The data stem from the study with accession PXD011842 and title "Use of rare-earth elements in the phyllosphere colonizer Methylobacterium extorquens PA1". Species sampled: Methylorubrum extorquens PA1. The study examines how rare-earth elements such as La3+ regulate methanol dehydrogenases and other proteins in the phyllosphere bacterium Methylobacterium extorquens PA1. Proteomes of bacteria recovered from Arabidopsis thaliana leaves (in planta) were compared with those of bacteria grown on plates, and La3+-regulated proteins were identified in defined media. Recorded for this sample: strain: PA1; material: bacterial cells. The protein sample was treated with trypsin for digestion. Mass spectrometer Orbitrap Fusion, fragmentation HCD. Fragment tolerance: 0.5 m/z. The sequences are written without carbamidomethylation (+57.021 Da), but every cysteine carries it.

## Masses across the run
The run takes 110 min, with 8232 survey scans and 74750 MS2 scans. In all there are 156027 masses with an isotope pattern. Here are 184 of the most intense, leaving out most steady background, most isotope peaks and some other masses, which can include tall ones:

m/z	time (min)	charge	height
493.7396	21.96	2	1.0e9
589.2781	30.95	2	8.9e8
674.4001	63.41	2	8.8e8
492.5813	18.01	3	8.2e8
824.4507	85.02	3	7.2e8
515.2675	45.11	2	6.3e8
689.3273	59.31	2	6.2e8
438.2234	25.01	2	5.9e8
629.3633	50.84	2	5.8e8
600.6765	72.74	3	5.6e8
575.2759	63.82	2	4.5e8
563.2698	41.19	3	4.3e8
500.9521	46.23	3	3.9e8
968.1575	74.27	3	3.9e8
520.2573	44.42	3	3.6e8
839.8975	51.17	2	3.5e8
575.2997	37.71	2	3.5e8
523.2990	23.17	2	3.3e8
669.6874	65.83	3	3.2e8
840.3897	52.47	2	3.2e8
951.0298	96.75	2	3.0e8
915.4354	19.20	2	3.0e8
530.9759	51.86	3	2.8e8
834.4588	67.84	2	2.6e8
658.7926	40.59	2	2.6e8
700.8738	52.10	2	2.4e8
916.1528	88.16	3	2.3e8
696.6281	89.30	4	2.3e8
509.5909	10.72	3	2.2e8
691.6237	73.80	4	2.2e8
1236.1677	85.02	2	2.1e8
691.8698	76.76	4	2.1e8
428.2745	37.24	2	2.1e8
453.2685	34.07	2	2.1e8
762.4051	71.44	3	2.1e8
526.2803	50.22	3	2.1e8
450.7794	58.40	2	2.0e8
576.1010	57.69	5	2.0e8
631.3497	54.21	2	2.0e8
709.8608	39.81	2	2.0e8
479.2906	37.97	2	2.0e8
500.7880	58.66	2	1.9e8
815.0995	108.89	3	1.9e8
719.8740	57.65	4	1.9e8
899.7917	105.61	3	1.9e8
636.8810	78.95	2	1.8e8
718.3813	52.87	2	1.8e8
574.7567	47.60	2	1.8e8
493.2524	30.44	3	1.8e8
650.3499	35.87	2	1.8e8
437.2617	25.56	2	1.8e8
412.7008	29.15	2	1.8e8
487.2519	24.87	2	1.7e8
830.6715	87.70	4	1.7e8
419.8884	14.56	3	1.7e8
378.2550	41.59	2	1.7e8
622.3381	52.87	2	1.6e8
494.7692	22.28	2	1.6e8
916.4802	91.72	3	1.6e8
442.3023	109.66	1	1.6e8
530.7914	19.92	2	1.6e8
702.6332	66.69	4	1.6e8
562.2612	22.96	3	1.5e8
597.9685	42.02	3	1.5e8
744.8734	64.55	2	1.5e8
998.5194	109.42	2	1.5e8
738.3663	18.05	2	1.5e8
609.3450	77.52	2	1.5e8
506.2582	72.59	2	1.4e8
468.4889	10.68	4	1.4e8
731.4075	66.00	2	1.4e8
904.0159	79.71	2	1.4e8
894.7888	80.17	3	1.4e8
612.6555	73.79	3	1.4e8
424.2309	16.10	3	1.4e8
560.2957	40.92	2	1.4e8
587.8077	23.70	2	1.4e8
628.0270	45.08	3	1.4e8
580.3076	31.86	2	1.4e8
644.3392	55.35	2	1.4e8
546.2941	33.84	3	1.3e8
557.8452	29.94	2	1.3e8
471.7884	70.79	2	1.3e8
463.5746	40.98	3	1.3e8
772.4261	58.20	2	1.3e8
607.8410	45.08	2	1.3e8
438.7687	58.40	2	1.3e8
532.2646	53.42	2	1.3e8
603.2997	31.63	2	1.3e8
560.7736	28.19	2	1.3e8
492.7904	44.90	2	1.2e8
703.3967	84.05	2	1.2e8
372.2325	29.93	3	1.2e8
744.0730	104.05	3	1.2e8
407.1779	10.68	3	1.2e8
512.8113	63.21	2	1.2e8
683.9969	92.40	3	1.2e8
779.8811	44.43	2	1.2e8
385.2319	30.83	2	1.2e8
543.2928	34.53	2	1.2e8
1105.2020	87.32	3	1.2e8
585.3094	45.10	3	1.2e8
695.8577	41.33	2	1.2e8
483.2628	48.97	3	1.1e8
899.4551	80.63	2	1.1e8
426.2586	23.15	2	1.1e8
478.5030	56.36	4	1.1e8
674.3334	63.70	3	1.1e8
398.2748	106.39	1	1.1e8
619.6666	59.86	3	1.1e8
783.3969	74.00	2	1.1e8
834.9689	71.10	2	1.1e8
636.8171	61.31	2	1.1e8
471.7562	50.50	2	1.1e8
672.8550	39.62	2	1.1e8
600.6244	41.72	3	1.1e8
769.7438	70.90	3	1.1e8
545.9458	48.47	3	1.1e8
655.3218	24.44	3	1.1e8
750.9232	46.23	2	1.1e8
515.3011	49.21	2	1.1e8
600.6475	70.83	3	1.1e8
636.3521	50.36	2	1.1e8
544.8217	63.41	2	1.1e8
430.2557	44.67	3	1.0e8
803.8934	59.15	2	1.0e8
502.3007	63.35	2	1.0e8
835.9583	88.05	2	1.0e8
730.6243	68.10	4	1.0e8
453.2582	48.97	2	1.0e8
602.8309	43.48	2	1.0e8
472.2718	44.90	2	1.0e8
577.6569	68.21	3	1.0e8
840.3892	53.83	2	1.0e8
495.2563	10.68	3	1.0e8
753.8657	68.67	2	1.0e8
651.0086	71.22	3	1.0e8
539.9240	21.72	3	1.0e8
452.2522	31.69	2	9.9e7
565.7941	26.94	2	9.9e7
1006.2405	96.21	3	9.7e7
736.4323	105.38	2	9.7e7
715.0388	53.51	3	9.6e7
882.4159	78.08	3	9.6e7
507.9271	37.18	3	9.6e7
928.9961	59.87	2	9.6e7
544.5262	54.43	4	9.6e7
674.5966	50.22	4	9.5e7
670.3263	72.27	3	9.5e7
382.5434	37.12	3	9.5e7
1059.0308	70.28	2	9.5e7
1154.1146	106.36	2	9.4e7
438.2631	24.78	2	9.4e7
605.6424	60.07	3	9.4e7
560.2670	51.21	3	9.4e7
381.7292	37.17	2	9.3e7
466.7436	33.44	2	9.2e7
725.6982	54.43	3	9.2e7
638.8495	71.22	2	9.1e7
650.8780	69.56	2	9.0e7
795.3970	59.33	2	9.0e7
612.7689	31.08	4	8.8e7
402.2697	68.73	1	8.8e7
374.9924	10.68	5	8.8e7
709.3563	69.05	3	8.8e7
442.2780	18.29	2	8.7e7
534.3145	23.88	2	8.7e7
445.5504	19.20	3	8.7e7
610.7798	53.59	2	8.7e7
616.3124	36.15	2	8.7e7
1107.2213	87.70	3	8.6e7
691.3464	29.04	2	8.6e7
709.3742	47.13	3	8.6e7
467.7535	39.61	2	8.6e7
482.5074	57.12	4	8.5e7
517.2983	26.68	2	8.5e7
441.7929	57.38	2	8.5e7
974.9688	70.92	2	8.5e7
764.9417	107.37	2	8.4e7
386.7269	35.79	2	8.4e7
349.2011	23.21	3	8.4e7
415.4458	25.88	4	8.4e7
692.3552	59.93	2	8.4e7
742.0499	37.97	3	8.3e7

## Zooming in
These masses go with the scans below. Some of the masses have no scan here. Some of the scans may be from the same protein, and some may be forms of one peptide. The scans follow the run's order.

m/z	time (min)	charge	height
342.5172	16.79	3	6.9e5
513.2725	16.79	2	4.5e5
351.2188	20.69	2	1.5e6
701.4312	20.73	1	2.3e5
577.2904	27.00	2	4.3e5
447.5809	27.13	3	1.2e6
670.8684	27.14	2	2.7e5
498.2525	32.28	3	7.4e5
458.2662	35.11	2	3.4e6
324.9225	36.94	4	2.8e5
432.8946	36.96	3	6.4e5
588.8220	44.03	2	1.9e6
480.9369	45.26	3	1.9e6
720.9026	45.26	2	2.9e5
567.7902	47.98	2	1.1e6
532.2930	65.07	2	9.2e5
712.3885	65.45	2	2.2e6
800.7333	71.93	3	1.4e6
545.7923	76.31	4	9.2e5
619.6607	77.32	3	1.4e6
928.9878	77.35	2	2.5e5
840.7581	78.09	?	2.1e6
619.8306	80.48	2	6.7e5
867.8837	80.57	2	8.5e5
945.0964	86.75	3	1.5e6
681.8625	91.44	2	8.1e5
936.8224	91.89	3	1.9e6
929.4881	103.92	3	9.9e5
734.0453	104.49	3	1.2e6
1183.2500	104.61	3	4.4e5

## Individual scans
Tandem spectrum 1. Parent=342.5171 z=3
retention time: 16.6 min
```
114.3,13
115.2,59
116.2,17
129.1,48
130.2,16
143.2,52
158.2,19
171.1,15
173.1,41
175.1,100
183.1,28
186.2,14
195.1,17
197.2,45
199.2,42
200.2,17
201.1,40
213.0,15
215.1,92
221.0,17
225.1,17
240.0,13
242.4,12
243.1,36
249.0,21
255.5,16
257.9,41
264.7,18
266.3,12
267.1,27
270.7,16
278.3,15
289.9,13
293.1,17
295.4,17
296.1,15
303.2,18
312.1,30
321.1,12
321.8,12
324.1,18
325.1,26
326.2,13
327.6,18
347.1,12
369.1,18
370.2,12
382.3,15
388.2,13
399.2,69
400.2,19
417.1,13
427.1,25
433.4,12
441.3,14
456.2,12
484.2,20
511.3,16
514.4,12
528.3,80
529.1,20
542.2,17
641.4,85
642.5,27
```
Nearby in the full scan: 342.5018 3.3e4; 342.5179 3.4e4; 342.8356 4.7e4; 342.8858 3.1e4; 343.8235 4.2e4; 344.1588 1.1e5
Explained peaks: 175.1 (y(1) +R), 312.1 (y(2) +H), 399.2 (y(3) +S), 528.3 (y(4) +E), 264.7 (y(4)++), 641.4 (y(5) +L), 321.1 (y(5)++), 143.2 (b(2) +AA), 115.2 (a(2)), 400.2 (y(3) M+1), 529.1 (y(4) M+1), 642.5 (y(5) M+1)
Candidate sequences: {"AAEILESHR": "98%"}

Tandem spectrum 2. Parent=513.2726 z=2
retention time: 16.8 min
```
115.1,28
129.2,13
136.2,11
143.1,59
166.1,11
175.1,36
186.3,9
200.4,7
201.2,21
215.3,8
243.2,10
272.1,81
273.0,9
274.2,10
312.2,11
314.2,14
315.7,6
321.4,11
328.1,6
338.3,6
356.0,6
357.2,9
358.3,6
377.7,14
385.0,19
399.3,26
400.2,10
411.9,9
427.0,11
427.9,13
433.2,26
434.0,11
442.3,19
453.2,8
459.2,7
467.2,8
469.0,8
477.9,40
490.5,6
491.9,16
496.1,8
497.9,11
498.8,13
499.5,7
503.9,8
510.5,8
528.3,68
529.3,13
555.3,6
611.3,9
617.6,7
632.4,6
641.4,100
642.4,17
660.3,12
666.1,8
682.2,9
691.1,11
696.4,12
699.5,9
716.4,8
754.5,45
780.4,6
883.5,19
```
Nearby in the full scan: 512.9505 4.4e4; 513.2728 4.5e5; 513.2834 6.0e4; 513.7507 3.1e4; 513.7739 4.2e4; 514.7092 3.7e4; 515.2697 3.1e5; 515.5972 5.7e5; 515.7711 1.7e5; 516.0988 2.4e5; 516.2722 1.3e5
The same neutral mass as scan 1, in a different charge state and at about the same time. Shared peaks include scan 1's b(2), y(1), y(2), y(3), y(4), y(5) and y(5)++.
Explained peaks: 175.1 (y(1) +R), 312.2 (y(2) +H), 399.3 (y(3) +S), 528.3 (y(4) +E), 641.4 (y(5) +L), 321.4 (y(5)++), 754.5 (y(6) +I), 377.7 (y(6)++), 883.5 (y(7) +E), 442.3 (y(7)++), 477.9 (y(8)++ +A), 143.1 (b(2) +AA), 272.1 (b(3) +E), 696.4 (b(7)-H2O), 115.1 (a(2)), 529.3 (y(4) M+1), 642.4 (y(5) M+1)
Candidate sequences: {"AAEILESHR": "99%"}

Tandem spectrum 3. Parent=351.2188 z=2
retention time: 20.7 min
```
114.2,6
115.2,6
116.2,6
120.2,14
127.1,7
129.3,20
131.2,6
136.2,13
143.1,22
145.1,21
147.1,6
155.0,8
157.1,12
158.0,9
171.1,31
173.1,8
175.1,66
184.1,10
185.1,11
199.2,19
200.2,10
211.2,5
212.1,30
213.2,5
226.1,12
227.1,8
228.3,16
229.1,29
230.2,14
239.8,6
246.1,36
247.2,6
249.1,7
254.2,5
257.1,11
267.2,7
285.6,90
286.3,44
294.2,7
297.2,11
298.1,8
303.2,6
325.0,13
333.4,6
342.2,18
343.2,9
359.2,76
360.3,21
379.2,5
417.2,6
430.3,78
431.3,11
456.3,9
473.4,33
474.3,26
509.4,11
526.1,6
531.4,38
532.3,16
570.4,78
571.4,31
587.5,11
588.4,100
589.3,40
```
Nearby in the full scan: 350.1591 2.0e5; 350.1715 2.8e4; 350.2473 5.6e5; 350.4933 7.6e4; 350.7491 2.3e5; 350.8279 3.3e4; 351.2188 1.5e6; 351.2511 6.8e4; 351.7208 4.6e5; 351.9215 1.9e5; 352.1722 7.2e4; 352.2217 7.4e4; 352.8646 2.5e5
Explained peaks: 175.1 (y(1) +R), 246.1 (y(2) +A), 359.2 (y(3) +L), 430.3 (y(4) +A), 531.4 (y(5) +T), 588.4 (y(6) +G), 171.1 (b(2) +LG), 456.3 (b(5) +TAL), 157.1 (y(1)-H2O), 229.1 (y(2)-NH3), 254.2 (b(3)-H2O), 143.1 (a(2)), 360.3 (y(3) M+1), 431.3 (y(4) M+1), 532.3 (y(5) M+1), 589.3 (y(6) M+1)
Candidate sequences: {"LGTALAR": "99%"}

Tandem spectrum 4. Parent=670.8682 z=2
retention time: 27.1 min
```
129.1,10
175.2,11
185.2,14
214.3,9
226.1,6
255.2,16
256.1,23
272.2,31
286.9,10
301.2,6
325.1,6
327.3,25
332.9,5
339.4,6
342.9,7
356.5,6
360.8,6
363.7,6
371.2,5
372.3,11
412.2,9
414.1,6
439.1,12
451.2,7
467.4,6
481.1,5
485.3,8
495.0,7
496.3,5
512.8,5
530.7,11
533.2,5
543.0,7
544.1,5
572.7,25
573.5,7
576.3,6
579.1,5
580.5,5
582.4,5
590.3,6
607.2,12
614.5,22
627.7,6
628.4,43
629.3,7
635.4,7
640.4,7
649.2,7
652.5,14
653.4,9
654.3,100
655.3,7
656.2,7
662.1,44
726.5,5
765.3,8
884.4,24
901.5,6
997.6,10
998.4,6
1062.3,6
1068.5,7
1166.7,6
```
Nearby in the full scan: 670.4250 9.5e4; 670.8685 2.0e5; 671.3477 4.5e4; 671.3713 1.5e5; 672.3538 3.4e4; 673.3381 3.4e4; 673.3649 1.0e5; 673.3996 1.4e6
Explained peaks: 175.2 (y(1) +R), 272.2 (y(2) +P), 485.3 (y(4) +RG), 614.5 (y(5) +E), 372.3 (y(6)++ +E), 901.5 (y(8) +SA), 451.2 (y(8)++), 579.1 (y(11)++ +AAL), 185.2 (b(2) +LA), 256.1 (b(3) +A), 327.3 (b(4) +A), 1166.7 (b(12)), 255.2 (y(2)-NH3), 467.4 (y(4)-H2O), 726.5 (y(6)-NH3), 997.6 (y(9)-NH3), 1068.5 (y(10)-NH3), 580.5 (b(7)-H2O), 662.1 (precursor-H2O++), 998.4 (y(9)-NH3 M+1)
Candidate sequences: {"LAAALSAEERGPR": "99%"}

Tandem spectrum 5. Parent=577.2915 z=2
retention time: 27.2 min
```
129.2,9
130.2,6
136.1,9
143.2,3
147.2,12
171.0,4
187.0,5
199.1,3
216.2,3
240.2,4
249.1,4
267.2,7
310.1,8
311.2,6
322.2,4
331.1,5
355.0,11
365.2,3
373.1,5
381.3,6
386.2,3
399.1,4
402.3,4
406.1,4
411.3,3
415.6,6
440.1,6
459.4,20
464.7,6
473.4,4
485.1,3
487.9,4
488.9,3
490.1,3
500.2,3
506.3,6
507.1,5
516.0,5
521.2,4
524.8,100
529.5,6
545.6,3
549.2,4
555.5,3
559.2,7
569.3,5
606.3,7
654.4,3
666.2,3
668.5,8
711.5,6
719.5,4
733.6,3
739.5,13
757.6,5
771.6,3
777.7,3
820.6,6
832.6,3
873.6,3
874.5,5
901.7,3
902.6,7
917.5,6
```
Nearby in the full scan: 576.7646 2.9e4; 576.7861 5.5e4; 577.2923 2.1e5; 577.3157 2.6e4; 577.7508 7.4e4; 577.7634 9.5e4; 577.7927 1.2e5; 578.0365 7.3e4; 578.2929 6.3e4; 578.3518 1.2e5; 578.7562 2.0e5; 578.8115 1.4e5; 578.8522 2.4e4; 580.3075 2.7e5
Explained peaks: 322.2 (y(2) +FR), 668.5 (y(6)), 739.5 (y(7) +A), 129.2 (b(2) +AG), 832.6 (b(9))
Candidate sequences: {"AGK[+43.0058]DAGFAAFR": "50%", "[+43.0058]-AGKDAGFAAFR": "20%"}

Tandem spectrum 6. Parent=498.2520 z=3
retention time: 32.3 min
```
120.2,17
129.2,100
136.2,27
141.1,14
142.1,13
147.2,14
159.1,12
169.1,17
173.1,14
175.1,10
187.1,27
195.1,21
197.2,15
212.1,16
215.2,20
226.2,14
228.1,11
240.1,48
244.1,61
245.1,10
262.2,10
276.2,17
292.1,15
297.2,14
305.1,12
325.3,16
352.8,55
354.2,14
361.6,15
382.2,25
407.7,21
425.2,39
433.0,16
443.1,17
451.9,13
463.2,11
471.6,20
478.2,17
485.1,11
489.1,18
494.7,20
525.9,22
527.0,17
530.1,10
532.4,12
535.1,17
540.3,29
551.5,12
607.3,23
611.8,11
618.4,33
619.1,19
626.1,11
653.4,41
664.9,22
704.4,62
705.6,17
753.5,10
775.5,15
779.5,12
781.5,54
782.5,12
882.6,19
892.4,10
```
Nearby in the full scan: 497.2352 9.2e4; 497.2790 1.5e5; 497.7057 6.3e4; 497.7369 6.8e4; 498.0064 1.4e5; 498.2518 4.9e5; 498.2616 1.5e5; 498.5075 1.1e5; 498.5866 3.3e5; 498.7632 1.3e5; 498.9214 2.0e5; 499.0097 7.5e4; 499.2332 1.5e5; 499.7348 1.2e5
Explained peaks: 147.2 (y(1) +K), 244.1 (y(2) +P), 478.2 (y(4) +AY), 607.3 (y(5) +E), 704.4 (y(6) +P), 352.8 (y(6)++), 775.5 (y(7) +A), 525.9 (y(9)++ +FK), 618.4 (y(12)++ +GGA), 443.1 (b(5)), 129.2 (y(1)-H2O), 226.2 (y(2)-H2O), 297.2 (b(3)-H2O), 354.2 (b(4)-H2O), 425.2 (b(5)-H2O), 240.1 (b(2)-H2O or y(4)++), 120.2 (F immonium), 136.2 (Y immonium), 705.6 (y(6) M+1)
Candidate sequences: {"EQGGAFKAPEAYPK": "99%"}

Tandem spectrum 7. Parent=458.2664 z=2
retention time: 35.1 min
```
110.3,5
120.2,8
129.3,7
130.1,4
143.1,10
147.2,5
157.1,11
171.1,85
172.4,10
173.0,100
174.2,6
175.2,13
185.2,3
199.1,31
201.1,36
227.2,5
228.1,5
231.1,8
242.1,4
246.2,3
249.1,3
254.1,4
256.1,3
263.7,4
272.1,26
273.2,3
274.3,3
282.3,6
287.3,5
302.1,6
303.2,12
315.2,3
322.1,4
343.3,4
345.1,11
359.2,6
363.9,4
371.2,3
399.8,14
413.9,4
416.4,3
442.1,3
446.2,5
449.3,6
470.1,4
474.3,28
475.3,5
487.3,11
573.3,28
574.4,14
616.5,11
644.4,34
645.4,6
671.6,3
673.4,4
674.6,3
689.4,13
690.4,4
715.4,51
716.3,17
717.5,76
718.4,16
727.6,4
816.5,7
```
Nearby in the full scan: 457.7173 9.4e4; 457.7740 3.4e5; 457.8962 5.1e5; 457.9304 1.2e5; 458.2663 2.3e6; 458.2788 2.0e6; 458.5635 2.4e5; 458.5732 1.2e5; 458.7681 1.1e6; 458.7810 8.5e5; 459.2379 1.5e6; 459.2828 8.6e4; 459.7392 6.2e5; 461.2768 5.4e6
Explained peaks: 175.2 (y(1) +R), 345.1 (y(3) +AV), 474.3 (y(4) +E), 573.3 (y(5) +V), 644.4 (y(6) +A), 715.4 (y(7) +A), 201.1 (b(2) +SL), 272.1 (b(3) +A), 343.3 (b(4) +A), 157.1 (y(1)-H2O), 254.1 (b(3)-H2O), 173.0 (a(2)), 315.2 (a(4)), 449.3 (precursor-H2O++), 475.3 (y(4) M+1), 645.4 (y(6) M+1), 716.3 (y(7) M+1)
Candidate sequences: {"SLAAVEAVR": "99%"}

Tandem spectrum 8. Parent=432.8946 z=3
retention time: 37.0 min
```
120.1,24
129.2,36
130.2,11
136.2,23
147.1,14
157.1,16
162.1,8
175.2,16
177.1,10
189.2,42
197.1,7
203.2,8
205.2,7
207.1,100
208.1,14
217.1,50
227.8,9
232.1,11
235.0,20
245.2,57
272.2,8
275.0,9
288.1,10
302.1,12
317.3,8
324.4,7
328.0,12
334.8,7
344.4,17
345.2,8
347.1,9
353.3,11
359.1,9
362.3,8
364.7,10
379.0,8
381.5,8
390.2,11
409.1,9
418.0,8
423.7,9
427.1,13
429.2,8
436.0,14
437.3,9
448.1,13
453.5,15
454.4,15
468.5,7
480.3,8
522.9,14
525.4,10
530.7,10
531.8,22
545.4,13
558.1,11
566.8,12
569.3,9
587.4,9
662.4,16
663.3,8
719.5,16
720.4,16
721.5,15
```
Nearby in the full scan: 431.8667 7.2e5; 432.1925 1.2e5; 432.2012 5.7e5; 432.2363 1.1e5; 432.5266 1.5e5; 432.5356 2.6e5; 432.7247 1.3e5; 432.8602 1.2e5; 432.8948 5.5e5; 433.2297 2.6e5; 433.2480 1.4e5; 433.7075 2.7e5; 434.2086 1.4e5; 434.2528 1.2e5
Explained peaks: 147.1 (y(1) +K), 317.3 (y(3) +GL), 525.4 (y(5) +AH), 662.4 (y(6) +H), 423.7 (y(8)++ +AL), 531.8 (y(10)++ +TD), 235.0 (b(2) +SF), 129.2 (y(1)-H2O), 217.1 (b(2)-H2O), 207.1 (a(2)), 427.1 (precursor-H2O+++), 120.1 (F immonium), 663.3 (y(6) M+1)
Candidate sequences: {"SFTDALHAHGLK": "99%"}

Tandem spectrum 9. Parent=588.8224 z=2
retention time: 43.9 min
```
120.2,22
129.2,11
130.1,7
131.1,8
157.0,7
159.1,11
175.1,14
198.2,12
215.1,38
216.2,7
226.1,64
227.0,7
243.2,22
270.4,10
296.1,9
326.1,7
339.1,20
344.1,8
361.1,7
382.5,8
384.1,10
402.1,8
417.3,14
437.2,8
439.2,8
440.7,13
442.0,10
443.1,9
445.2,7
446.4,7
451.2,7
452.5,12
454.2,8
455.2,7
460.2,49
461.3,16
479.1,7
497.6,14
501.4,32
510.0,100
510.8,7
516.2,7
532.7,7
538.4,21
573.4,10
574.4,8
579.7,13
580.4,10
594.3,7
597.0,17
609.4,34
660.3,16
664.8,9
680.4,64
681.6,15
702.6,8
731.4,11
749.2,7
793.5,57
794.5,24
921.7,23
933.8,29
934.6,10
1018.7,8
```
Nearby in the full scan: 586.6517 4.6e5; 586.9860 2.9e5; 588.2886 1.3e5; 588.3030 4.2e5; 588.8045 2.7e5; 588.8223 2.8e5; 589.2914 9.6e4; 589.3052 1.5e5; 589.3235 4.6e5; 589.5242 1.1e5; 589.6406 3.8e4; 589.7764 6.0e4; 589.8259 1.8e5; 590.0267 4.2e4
Explained peaks: 175.1 (y(1) +R), 451.2 (y(3) +IY), 538.4 (y(4) +S), 609.4 (y(5) +A), 680.4 (y(6) +A), 793.5 (y(7) +I), 921.7 (y(8) +Q), 1018.7 (y(9) +P), 510.0 (y(9)++), 159.1 (b(2) +AS), 384.1 (b(4) +PQ), 157.0 (y(1)-H2O), 131.1 (a(2)), 579.7 (precursor-H2O++), 681.6 (y(6) M+1), 794.5 (y(7) M+1)
Candidate sequences: {"ASPQIAASIYR": "99%"}

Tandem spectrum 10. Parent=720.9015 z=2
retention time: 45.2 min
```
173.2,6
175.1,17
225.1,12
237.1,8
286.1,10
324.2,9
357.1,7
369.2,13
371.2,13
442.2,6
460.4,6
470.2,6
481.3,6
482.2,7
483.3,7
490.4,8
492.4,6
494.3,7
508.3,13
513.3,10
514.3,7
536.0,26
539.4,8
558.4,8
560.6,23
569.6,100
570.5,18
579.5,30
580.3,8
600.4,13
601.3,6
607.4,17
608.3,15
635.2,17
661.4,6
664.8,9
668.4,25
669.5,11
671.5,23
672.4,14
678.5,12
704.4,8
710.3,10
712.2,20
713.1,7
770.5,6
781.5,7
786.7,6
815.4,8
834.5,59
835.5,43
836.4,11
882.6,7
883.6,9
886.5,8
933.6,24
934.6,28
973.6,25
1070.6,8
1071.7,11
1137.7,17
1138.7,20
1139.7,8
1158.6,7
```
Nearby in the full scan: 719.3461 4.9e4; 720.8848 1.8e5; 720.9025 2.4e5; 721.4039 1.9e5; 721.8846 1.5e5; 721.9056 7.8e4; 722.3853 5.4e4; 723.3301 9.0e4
Explained peaks: 175.1 (y(1) +R), 513.3 (y(4) +PLQ), 600.4 (y(5) +S), 671.5 (y(6) +A), 834.5 (y(7) +Y), 933.6 (y(8) +V), 1070.6 (y(9) +H), 536.0 (y(9)++), 579.5 (y(10)++ +S), 371.2 (b(4)), 508.3 (b(5) +H), 607.4 (b(6) +V), 770.5 (b(7) +Y), 1138.7 (b(11)), 286.1 (y(2)-NH3), 490.4 (b(5)-H2O), 712.2 (precursor-H2O++), 601.3 (y(5) M+1)
Candidate sequences: {"LGISHVYASPLQR": "99%"}

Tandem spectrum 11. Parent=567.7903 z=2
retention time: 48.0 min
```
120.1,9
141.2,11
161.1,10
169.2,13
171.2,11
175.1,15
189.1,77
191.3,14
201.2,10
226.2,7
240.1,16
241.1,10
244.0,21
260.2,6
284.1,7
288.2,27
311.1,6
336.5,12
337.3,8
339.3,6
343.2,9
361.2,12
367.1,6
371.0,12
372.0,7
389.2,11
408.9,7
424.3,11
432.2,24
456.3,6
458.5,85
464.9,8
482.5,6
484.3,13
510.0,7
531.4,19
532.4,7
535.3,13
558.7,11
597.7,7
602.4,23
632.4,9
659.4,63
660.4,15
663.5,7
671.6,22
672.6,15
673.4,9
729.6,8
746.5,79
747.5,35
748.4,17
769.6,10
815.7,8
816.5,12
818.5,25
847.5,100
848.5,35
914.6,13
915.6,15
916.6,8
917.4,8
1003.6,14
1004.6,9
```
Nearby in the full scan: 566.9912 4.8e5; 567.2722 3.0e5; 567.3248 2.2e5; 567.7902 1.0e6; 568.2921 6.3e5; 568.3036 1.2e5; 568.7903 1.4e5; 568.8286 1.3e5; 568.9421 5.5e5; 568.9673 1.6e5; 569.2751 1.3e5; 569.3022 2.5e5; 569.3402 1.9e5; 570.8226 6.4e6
Explained peaks: 175.1 (y(1) +R), 361.2 (y(2) +W), 432.2 (y(3) +A), 531.4 (y(4) +V), 602.4 (y(5) +A), 659.4 (y(6) +G), 746.5 (y(7) +S), 847.5 (y(8) +T), 424.3 (y(8)++), 1003.6 (y(10) +GV), 189.1 (b(2) +MG), 288.2 (b(3) +V), 389.2 (b(4) +T), 343.2 (y(2)-H2O), 464.9 (y(9)-H2O++), 161.1 (a(2)), 260.2 (a(3)), 558.7 (precursor-H2O++), 532.4 (y(4) M+1), 660.4 (y(6) M+1), 747.5 (y(7) M+1), 848.5 (y(8) M+1), 1004.6 (y(10) M+1)
Candidate sequences: {"MGVTSGAVAWR": "99%"}

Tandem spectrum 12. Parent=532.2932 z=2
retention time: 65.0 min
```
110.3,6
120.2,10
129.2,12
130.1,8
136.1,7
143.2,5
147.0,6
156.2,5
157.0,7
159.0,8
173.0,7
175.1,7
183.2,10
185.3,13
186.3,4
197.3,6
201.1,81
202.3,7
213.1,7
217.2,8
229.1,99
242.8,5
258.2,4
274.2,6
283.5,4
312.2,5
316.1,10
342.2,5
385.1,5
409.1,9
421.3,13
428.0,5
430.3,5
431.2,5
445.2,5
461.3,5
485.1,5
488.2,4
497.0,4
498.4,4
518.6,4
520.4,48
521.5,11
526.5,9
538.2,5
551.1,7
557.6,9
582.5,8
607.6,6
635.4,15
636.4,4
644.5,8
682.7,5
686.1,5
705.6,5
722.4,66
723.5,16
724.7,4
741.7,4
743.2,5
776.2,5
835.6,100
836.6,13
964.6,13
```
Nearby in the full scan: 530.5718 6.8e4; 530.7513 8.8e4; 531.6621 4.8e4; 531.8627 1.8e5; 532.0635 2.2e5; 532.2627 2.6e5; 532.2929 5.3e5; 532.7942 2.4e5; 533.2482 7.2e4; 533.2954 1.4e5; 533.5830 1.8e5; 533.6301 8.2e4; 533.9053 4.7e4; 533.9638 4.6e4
Explained peaks: 175.1 (y(1) +R), 274.2 (y(2) +V), 421.3 (y(3) +F), 520.4 (y(4) +V), 635.4 (y(5) +D), 722.4 (y(6) +S), 835.6 (y(7) +L), 964.6 (y(8) +E), 229.1 (b(2) +VE), 342.2 (b(3) +L), 201.1 (a(2)), 120.2 (F immonium), 521.5 (y(4) M+1), 636.4 (y(5) M+1), 723.5 (y(6) M+1), 836.6 (y(7) M+1)
Candidate sequences: {"VELSDVFVR": "99%"}

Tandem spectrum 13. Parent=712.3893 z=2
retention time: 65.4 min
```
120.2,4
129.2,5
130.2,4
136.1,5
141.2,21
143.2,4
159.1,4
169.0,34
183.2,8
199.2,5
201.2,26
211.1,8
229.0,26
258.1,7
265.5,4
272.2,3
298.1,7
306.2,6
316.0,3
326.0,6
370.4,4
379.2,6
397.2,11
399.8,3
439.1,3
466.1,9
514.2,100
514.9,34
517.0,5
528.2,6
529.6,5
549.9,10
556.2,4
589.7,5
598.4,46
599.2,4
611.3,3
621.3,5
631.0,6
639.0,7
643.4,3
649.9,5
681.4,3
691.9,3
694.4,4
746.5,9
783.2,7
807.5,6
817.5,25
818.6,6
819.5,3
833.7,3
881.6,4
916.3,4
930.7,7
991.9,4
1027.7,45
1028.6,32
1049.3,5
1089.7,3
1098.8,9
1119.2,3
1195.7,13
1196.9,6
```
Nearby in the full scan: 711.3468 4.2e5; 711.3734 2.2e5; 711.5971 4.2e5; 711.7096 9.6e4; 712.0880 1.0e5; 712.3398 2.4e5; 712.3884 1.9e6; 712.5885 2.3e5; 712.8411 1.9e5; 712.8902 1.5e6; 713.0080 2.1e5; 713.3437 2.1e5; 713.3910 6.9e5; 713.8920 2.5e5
Explained peaks: 746.5 (y(6)), 817.5 (y(7) +A), 930.7 (y(8) +L), 466.1 (y(8)++), 1027.7 (y(9) +P), 514.2 (y(9)++), 1098.8 (y(10) +A), 549.9 (y(10)++), 1195.7 (y(11) +P), 598.4 (y(11)++), 229.0 (b(2) +VE), 397.2 (b(4) +PA), 129.2 (y(1)-H2O), 258.1 (y(2)-H2O), 211.1 (b(2)-H2O), 379.2 (b(4)-H2O), 201.2 (a(2)), 818.6 (y(7) M+1), 1028.6 (y(9) M+1)
Candidate sequences: {"VEPAPLADELIEK": "99%"}

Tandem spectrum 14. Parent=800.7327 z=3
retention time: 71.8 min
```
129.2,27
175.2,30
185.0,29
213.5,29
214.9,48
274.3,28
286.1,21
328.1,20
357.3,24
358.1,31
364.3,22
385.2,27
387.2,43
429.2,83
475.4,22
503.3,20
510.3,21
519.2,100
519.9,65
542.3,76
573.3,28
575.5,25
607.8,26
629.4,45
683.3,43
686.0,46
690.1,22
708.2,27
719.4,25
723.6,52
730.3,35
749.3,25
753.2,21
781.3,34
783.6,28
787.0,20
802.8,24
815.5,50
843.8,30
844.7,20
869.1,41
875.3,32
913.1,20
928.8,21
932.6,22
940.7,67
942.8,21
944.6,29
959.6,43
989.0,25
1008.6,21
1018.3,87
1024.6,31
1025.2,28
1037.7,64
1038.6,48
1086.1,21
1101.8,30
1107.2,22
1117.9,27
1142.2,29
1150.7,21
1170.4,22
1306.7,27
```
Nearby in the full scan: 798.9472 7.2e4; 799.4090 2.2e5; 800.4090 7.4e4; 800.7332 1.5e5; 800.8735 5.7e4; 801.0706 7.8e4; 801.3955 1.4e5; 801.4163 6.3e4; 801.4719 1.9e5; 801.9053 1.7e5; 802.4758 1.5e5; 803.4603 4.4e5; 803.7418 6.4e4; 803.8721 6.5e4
Explained peaks: 175.2 (y(1) +R), 475.4 (y(3) +YH), 629.4 (y(5) +PG), 730.3 (y(6) +T), 940.7 (y(8) +PL), 1037.7 (y(9) +P), 1150.7 (y(10) +L), 928.8 (y(17)++), 286.1 (b(3) +ATL), 387.2 (b(4) +T), 1038.6 (y(9) M+1)
Candidate sequences: {"ATLTASEEGAGFDLPPLTPGYHR": "99%"}

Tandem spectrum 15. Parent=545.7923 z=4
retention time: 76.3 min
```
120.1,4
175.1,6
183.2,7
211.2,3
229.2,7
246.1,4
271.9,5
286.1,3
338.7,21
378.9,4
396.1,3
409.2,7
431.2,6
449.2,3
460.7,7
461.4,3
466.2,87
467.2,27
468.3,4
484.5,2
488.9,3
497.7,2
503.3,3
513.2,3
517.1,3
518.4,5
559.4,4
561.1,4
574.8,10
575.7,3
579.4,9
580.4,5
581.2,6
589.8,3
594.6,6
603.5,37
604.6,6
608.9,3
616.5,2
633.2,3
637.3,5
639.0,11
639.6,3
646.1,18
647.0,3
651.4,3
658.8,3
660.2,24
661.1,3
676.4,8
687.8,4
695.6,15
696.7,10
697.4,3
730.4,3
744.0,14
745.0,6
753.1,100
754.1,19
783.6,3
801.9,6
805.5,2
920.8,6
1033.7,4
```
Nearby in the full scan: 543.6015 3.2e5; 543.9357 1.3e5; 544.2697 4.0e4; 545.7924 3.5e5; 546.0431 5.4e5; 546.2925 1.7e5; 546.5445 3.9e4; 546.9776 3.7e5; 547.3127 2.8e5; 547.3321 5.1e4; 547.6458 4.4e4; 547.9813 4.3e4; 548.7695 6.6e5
Explained peaks: 175.1 (y(1) +R), 246.1 (y(2) +A), 409.2 (y(3) +Y), 466.2 (y(4) +G), 579.4 (y(5) +L), 676.4 (y(6) +P), 338.7 (y(6)++), 783.6 (b(7)), 1033.7 (b(9) +HI), 603.5 (b(11)++ +DG), 660.2 (b(12)++ +L), 695.6 (b(13)++ +A), 753.1 (b(14)++ +D), 449.2 (y(4)-NH3), 211.2 (b(2)-H2O), 744.0 (b(14)-H2O++), 467.2 (y(4) M+1)
Candidate sequences: {"IDGLRIDHIDGLADPLGYAR": "99%"}

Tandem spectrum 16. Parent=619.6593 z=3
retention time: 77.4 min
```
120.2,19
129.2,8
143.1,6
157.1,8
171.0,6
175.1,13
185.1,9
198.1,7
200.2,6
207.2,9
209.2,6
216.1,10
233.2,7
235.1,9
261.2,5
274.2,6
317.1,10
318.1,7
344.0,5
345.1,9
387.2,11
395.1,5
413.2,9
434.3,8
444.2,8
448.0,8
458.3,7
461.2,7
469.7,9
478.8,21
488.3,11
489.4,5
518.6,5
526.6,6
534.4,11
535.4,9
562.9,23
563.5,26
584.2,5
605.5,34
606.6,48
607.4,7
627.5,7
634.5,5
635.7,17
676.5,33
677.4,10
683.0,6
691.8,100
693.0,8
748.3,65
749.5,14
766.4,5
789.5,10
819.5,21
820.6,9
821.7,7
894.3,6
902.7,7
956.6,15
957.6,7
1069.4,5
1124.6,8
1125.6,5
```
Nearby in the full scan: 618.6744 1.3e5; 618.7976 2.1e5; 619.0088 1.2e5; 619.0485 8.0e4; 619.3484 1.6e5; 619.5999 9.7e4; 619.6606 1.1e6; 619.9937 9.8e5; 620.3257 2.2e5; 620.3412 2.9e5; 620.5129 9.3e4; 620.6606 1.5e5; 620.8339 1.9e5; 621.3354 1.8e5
Explained peaks: 175.1 (y(1) +R), 488.3 (y(4) +PTD), 748.3 (y(6) +LF), 819.5 (y(7) +A), 956.6 (y(8) +H), 478.8 (y(8)++), 1124.6 (y(10) +PA), 562.9 (y(10)++), 606.6 (y(11)++ +S), 691.8 (y(13)++ +GL), 129.2 (b(2) +GA), 216.1 (b(3) +S), 157.1 (y(1)-H2O), 198.1 (b(3)-H2O), 345.1 (b(4)-H2O), 458.3 (b(5)-H2O), 676.5 (b(14)-H2O++), 120.2 (F immonium), 749.5 (y(6) M+1), 820.6 (y(7) M+1), 957.6 (y(8) M+1), 1125.6 (y(10) M+1)
Candidate sequences: {"GASFLGLSPAHALFPTDR": "99%"}

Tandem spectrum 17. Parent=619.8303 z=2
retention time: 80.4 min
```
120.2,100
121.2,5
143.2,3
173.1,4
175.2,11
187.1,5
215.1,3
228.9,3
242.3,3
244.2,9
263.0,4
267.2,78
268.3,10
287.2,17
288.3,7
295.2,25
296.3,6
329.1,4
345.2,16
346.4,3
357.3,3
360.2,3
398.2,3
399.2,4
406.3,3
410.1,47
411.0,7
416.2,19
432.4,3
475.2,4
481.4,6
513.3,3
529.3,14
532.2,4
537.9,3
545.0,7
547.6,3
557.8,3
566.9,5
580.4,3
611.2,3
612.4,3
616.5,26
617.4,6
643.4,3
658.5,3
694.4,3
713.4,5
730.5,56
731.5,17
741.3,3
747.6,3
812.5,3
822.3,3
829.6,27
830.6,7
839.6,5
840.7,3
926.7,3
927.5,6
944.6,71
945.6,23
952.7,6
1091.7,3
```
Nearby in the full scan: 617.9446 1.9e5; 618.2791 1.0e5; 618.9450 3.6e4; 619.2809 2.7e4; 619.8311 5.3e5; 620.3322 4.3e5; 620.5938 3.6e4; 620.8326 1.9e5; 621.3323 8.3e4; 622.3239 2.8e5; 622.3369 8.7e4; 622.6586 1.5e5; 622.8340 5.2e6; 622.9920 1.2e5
Explained peaks: 175.2 (y(1) +R), 288.3 (y(2) +L), 345.2 (y(3) +G), 416.2 (y(4) +A), 529.3 (y(5) +L), 616.5 (y(6) +S), 730.5 (y(7) +N), 829.6 (y(8) +V), 944.6 (y(9) +D), 1091.7 (y(10) +F), 295.2 (b(2) +FF), 410.1 (b(3) +D), 398.2 (y(4)-H2O), 713.4 (y(7)-NH3), 812.5 (y(8)-NH3), 927.5 (y(9)-NH3), 267.2 (a(2)), 411.0 (b(3) M+1), 617.4 (y(6) M+1), 731.5 (y(7) M+1), 830.6 (y(8) M+1), 945.6 (y(9) M+1)
Candidate sequences: {"FFDVNSLAGLR": "99%"}

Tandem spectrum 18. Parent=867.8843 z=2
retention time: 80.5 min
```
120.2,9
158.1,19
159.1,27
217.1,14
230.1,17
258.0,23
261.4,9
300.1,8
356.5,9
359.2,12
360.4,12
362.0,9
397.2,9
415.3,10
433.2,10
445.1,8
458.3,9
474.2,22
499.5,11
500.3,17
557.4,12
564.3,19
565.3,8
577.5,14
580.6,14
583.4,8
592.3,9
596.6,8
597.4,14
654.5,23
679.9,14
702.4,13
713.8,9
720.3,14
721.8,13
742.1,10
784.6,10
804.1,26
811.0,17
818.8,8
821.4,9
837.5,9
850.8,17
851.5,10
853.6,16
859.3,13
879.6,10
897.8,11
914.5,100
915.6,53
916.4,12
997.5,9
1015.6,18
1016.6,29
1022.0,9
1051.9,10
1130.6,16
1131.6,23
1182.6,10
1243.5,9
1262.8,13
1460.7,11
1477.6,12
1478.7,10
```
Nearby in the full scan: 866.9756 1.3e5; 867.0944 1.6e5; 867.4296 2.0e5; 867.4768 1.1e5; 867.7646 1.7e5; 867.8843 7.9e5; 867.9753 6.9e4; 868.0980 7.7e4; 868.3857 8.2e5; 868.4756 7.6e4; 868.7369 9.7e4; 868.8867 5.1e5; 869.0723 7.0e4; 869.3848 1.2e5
Explained peaks: 597.4 (y(4)), 654.5 (y(5) +G), 914.5 (y(7) +PY), 1015.6 (y(8) +T), 1130.6 (y(9) +D), 1477.6 (y(12) +TDM), 258.0 (b(2) +WA), 359.2 (b(3) +T), 474.2 (b(4) +D), 720.3 (b(6) +MD), 821.4 (b(7) +T), 158.1 (y(1)-NH3), 433.2 (y(3)-NH3), 997.5 (y(8)-H2O), 1460.7 (y(12)-NH3), 702.4 (b(6)-H2O), 230.1 (a(2)), 859.3 (precursor-H2O++), 120.2 (F immonium), 915.6 (y(7) M+1), 1478.7 (y(12) M+1)
Candidate sequences: {"WATDMDTPYGFQFR": "99%"}

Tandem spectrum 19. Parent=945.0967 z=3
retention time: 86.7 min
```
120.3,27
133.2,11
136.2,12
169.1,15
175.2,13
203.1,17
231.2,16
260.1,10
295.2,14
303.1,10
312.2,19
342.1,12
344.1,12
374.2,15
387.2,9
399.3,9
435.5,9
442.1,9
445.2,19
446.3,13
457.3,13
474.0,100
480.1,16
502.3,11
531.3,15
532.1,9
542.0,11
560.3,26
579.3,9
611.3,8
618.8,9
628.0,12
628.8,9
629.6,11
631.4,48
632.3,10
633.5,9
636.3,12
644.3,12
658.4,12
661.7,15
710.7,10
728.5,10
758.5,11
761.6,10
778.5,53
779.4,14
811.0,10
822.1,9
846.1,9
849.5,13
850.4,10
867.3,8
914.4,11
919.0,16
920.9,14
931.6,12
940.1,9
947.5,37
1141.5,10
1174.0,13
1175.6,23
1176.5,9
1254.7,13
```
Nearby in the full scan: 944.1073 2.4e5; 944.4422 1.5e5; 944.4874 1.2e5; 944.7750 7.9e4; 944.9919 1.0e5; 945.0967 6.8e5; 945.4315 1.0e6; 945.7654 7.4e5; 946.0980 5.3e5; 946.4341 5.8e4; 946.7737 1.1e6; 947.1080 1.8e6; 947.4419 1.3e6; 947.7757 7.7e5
Explained peaks: 175.2 (y(1) +R), 303.1 (y(2) +Q), 374.2 (y(3) +A), 445.2 (y(4) +A), 560.3 (y(5) +D), 631.4 (y(6) +A), 778.5 (y(7) +F), 849.5 (y(8) +A), 474.0 (y(9)++ +P), 531.3 (y(10)++ +D), 1175.6 (y(12) +GG), 231.2 (b(2) +MV), 728.5 (b(7)), 203.1 (a(2)), 136.2 (Y immonium), 632.3 (y(6) M+1), 779.4 (y(7) M+1), 1176.5 (y(12) M+1)
Candidate sequences: {"MVPLTSVCVYCGSGFGGDPAFADAAQR": "99%"}

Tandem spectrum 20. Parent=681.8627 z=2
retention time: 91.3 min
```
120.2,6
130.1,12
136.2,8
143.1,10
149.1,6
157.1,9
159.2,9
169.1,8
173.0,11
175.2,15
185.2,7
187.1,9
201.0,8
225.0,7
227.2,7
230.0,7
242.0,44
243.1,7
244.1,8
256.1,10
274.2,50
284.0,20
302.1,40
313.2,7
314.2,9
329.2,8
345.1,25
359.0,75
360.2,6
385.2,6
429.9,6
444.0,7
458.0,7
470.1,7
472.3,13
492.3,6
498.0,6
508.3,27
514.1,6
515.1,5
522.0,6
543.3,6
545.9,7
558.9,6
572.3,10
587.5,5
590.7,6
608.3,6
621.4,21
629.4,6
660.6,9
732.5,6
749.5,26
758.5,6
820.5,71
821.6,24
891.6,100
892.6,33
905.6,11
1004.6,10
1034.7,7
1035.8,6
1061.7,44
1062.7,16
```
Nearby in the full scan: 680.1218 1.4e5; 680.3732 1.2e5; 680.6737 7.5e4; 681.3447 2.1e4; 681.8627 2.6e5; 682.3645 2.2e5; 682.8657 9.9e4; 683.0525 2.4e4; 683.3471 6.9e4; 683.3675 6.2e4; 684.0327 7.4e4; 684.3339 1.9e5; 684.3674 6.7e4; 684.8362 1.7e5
Explained peaks: 175.2 (y(1) +R), 345.1 (y(3) +GL), 508.3 (y(4) +Y), 621.4 (y(5) +L), 749.5 (y(6) +Q), 820.5 (y(7) +A), 891.6 (y(8) +A), 1004.6 (y(9) +L), 1061.7 (y(10) +G), 302.1 (b(2) +DW), 359.0 (b(3) +G), 472.3 (b(4) +L), 543.3 (b(5) +A), 157.1 (y(1)-H2O), 732.5 (y(6)-NH3), 284.0 (b(2)-H2O), 274.2 (a(2)), 136.2 (Y immonium), 159.2 (W immonium), 360.2 (b(3) M+1), 821.6 (y(7) M+1), 892.6 (y(8) M+1), 1062.7 (y(10) M+1)
Candidate sequences: {"DWGLAAQLYGLR": "99%"}

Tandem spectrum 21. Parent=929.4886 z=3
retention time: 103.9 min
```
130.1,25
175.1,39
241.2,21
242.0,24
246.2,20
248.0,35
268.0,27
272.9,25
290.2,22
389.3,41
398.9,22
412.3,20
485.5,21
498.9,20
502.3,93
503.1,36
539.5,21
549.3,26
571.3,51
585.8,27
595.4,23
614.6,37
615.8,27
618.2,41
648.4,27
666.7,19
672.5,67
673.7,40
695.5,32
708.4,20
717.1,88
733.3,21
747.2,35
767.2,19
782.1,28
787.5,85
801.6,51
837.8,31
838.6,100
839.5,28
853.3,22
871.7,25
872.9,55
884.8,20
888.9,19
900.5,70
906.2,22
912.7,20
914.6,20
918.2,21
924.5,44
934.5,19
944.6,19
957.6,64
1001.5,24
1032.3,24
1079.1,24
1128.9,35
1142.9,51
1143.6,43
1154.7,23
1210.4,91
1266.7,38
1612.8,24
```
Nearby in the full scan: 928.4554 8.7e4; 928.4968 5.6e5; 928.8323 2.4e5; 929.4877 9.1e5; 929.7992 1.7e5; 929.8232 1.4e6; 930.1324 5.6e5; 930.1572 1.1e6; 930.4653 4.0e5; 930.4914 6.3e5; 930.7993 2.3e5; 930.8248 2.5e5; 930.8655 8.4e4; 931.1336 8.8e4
Explained peaks: 175.1 (y(1) +R), 290.2 (y(2) +D), 389.3 (y(3) +V), 502.3 (y(4) +L), 672.5 (y(6) +GI), 787.5 (y(7) +D), 900.5 (y(8) +L), 571.3 (b(4)), 838.6 (b(7) +PVA), 498.9 (b(9)++ +GT), 549.3 (b(10)++ +T), 1154.7 (b(11) +G), 717.1 (b(13)++ +YD), 1143.6 (b(21)++), 1001.5 (y(19)-H2O++), 503.1 (y(4) M+1), 839.5 (b(7) M+1)
Candidate sequences: {"LRDWPVAGTTGYDVLNQLDGILVDR": "99%"}

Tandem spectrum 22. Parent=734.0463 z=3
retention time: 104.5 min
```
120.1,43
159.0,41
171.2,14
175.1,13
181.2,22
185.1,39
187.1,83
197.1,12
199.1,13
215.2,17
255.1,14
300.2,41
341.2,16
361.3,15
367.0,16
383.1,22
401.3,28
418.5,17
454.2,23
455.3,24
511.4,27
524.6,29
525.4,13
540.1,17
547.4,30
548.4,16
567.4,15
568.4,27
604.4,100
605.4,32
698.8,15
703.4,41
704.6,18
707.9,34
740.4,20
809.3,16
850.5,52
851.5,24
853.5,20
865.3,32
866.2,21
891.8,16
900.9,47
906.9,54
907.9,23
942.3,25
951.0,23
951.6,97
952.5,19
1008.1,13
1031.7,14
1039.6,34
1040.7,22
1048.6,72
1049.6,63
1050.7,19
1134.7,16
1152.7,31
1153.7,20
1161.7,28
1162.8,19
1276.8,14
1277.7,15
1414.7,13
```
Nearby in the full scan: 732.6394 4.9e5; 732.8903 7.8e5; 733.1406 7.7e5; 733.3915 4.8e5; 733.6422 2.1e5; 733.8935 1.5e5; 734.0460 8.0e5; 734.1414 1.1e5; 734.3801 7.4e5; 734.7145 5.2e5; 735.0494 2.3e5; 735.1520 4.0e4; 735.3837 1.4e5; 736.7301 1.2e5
Explained peaks: 175.1 (y(1) +R), 361.3 (y(2) +W), 181.2 (y(2)++), 547.4 (y(3) +W), 604.4 (y(4) +G), 703.4 (y(5) +V), 850.5 (y(6) +F), 951.6 (y(7) +T), 1048.6 (y(8) +P), 1161.7 (y(9) +L), 1276.8 (y(10) +D), 865.3 (y(14)++), 900.9 (y(15)++ +A), 951.0 (y(16)++ +T), 187.1 (b(2) +DA), 300.2 (b(3) +L), 401.3 (b(4) +T), 1039.6 (b(10)), 1152.7 (b(11) +L), 1031.7 (y(8)-NH3), 942.3 (y(16)-H2O++), 567.4 (b(6)-H2O), 511.4 (b(10)-H2O++), 120.1 (F immonium), 605.4 (y(4) M+1), 704.6 (y(5) M+1), 851.5 (y(6) M+1), 952.5 (y(7) M+1), 1040.7 (b(10) M+1), 1153.7 (b(11) M+1), 1162.8 (y(9) M+1)
Candidate sequences: {"DALTAITTHDLPTFVGWWR": "99%"}

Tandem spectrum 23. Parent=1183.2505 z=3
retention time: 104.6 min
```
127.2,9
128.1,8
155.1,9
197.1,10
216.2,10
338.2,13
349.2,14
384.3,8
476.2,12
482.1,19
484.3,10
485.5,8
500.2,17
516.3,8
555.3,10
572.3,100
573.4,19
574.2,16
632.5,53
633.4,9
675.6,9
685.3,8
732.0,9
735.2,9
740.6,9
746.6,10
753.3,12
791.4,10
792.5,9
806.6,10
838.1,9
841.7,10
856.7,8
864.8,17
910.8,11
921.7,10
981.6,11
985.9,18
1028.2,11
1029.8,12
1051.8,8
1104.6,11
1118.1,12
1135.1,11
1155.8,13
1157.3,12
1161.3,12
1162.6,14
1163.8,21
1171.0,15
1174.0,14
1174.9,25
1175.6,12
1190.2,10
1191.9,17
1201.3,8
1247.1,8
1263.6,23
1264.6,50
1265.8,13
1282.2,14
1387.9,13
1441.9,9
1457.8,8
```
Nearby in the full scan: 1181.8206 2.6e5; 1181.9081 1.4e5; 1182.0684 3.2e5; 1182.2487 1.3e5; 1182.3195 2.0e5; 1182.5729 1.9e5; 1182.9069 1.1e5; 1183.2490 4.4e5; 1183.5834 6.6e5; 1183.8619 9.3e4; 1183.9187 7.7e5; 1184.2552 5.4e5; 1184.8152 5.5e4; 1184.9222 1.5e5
Explained peaks: 572.3 (y(4)), 921.7 (y(7) +EGY), 1263.6 (y(11)), 632.5 (y(11)++), 482.1 (b(5)), 753.3 (b(8) +TAV), 1191.9 (b(23)++), 573.4 (y(4) M+1)
Candidate sequences: {"APSILTAVQYEDVVGELSQANVPGSTEGYPNWR": "90%"}

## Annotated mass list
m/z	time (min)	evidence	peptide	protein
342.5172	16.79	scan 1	AAEILESHR	4-alpha-glucanotransferase (A0AAX3W919)
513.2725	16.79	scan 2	AAEILESHR	4-alpha-glucanotransferase (A0AAX3W919)
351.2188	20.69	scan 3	LGTALAR	Cytokinin riboside 5'-monophosphate phosphoribohydrolase (A0A1S1P1R7)
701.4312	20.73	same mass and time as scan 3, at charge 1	LGTALAR	Cytokinin riboside 5'-monophosphate phosphoribohydrolase (A0A1S1P1R7)
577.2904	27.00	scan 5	AGK[+43.0058]DAGFAAFR (uncertain)	4-alpha-glucanotransferase (A0AAX3W919), if the peptide is right
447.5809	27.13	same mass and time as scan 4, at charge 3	LAAALSAEERGPR	4-alpha-glucanotransferase (A0AAX3W919)
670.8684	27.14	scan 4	LAAALSAEERGPR	4-alpha-glucanotransferase (A0AAX3W919)
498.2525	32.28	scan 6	EQGGAFKAPEAYPK	4-alpha-glucanotransferase (A0AAX3W919)
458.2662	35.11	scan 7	SLAAVEAVR	a variant or close relative of 4-alpha-glucanotransferase (A0AAX3W919)
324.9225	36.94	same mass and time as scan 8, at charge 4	SFTDALHAHGLK	4-alpha-glucanotransferase (A0AAX3W919)
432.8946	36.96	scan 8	SFTDALHAHGLK	4-alpha-glucanotransferase (A0AAX3W919)
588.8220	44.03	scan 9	ASPQIAASIYR	4-alpha-glucanotransferase (A0AAX3W919)
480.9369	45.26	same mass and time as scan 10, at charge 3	LGISHVYASPLQR	4-alpha-glucanotransferase (A0AAX3W919)
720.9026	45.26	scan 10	LGISHVYASPLQR	4-alpha-glucanotransferase (A0AAX3W919)
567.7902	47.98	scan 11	MGVTSGAVAWR	4-alpha-glucanotransferase (A0AAX3W919)
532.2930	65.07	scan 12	VELSDVFVR	4-alpha-glucanotransferase (A0AAX3W919)
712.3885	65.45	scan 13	VEPAPLADELIEK	Cytokinin riboside 5'-monophosphate phosphoribohydrolase (A0A1S1P1R7)
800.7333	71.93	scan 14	ATLTASEEGAGFDLPPLTPGYHR	4-alpha-glucanotransferase (A0AAX3W919)
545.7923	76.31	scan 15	IDGLRIDHIDGLADPLGYAR	4-alpha-glucanotransferase (A0AAX3W919)
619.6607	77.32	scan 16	GASFLGLSPAHALFPTDR	4-alpha-glucanotransferase (A0AAX3W919)
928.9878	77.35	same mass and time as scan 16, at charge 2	GASFLGLSPAHALFPTDR	4-alpha-glucanotransferase (A0AAX3W919)
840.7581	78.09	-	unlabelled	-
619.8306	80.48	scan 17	FFDVNSLAGLR	4-alpha-glucanotransferase (A0AAX3W919)
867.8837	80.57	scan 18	WATDMDTPYGFQFR	4-alpha-glucanotransferase (A0AAX3W919)
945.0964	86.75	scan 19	MVPLTSVCVYCGSGFGGDPAFADAAQR	Cytokinin riboside 5'-monophosphate phosphoribohydrolase (A0A1S1P1R7)
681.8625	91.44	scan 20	DWGLAAQLYGLR	4-alpha-glucanotransferase (A0AAX3W919)
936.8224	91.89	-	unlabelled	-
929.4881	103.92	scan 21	LRDWPVAGTTGYDVLNQLDGILVDR	4-alpha-glucanotransferase (A0AAX3W919)
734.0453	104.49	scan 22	DALTAITTHDLPTFVGWWR	4-alpha-glucanotransferase (A0AAX3W919)
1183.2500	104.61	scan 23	APSILTAVQYEDVVGELSQANVPGSTEGYPNWR	4-alpha-glucanotransferase (A0AAX3W919)

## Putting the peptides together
- Scans 1, 2, 4, 6, 7, 8, 9, 10, 11, 12, 14, 15, 16, 17, 18, 20, 21, 22 and 23: 18 peptides of 4-alpha-glucanotransferase (KEC54_15260, A0AAX3W919, Methylorubrum extorquens) or of its close relatives. Scan 5 may belong here too.
- Scans 3, 13 and 19: 3 peptides of Cytokinin riboside 5'-monophosphate phosphoribohydrolase (BK022_20595, A0A1S1P1R7, Methylorubrum extorquens). These scans cover residues 1-34 and 186-198 of its 200 residues.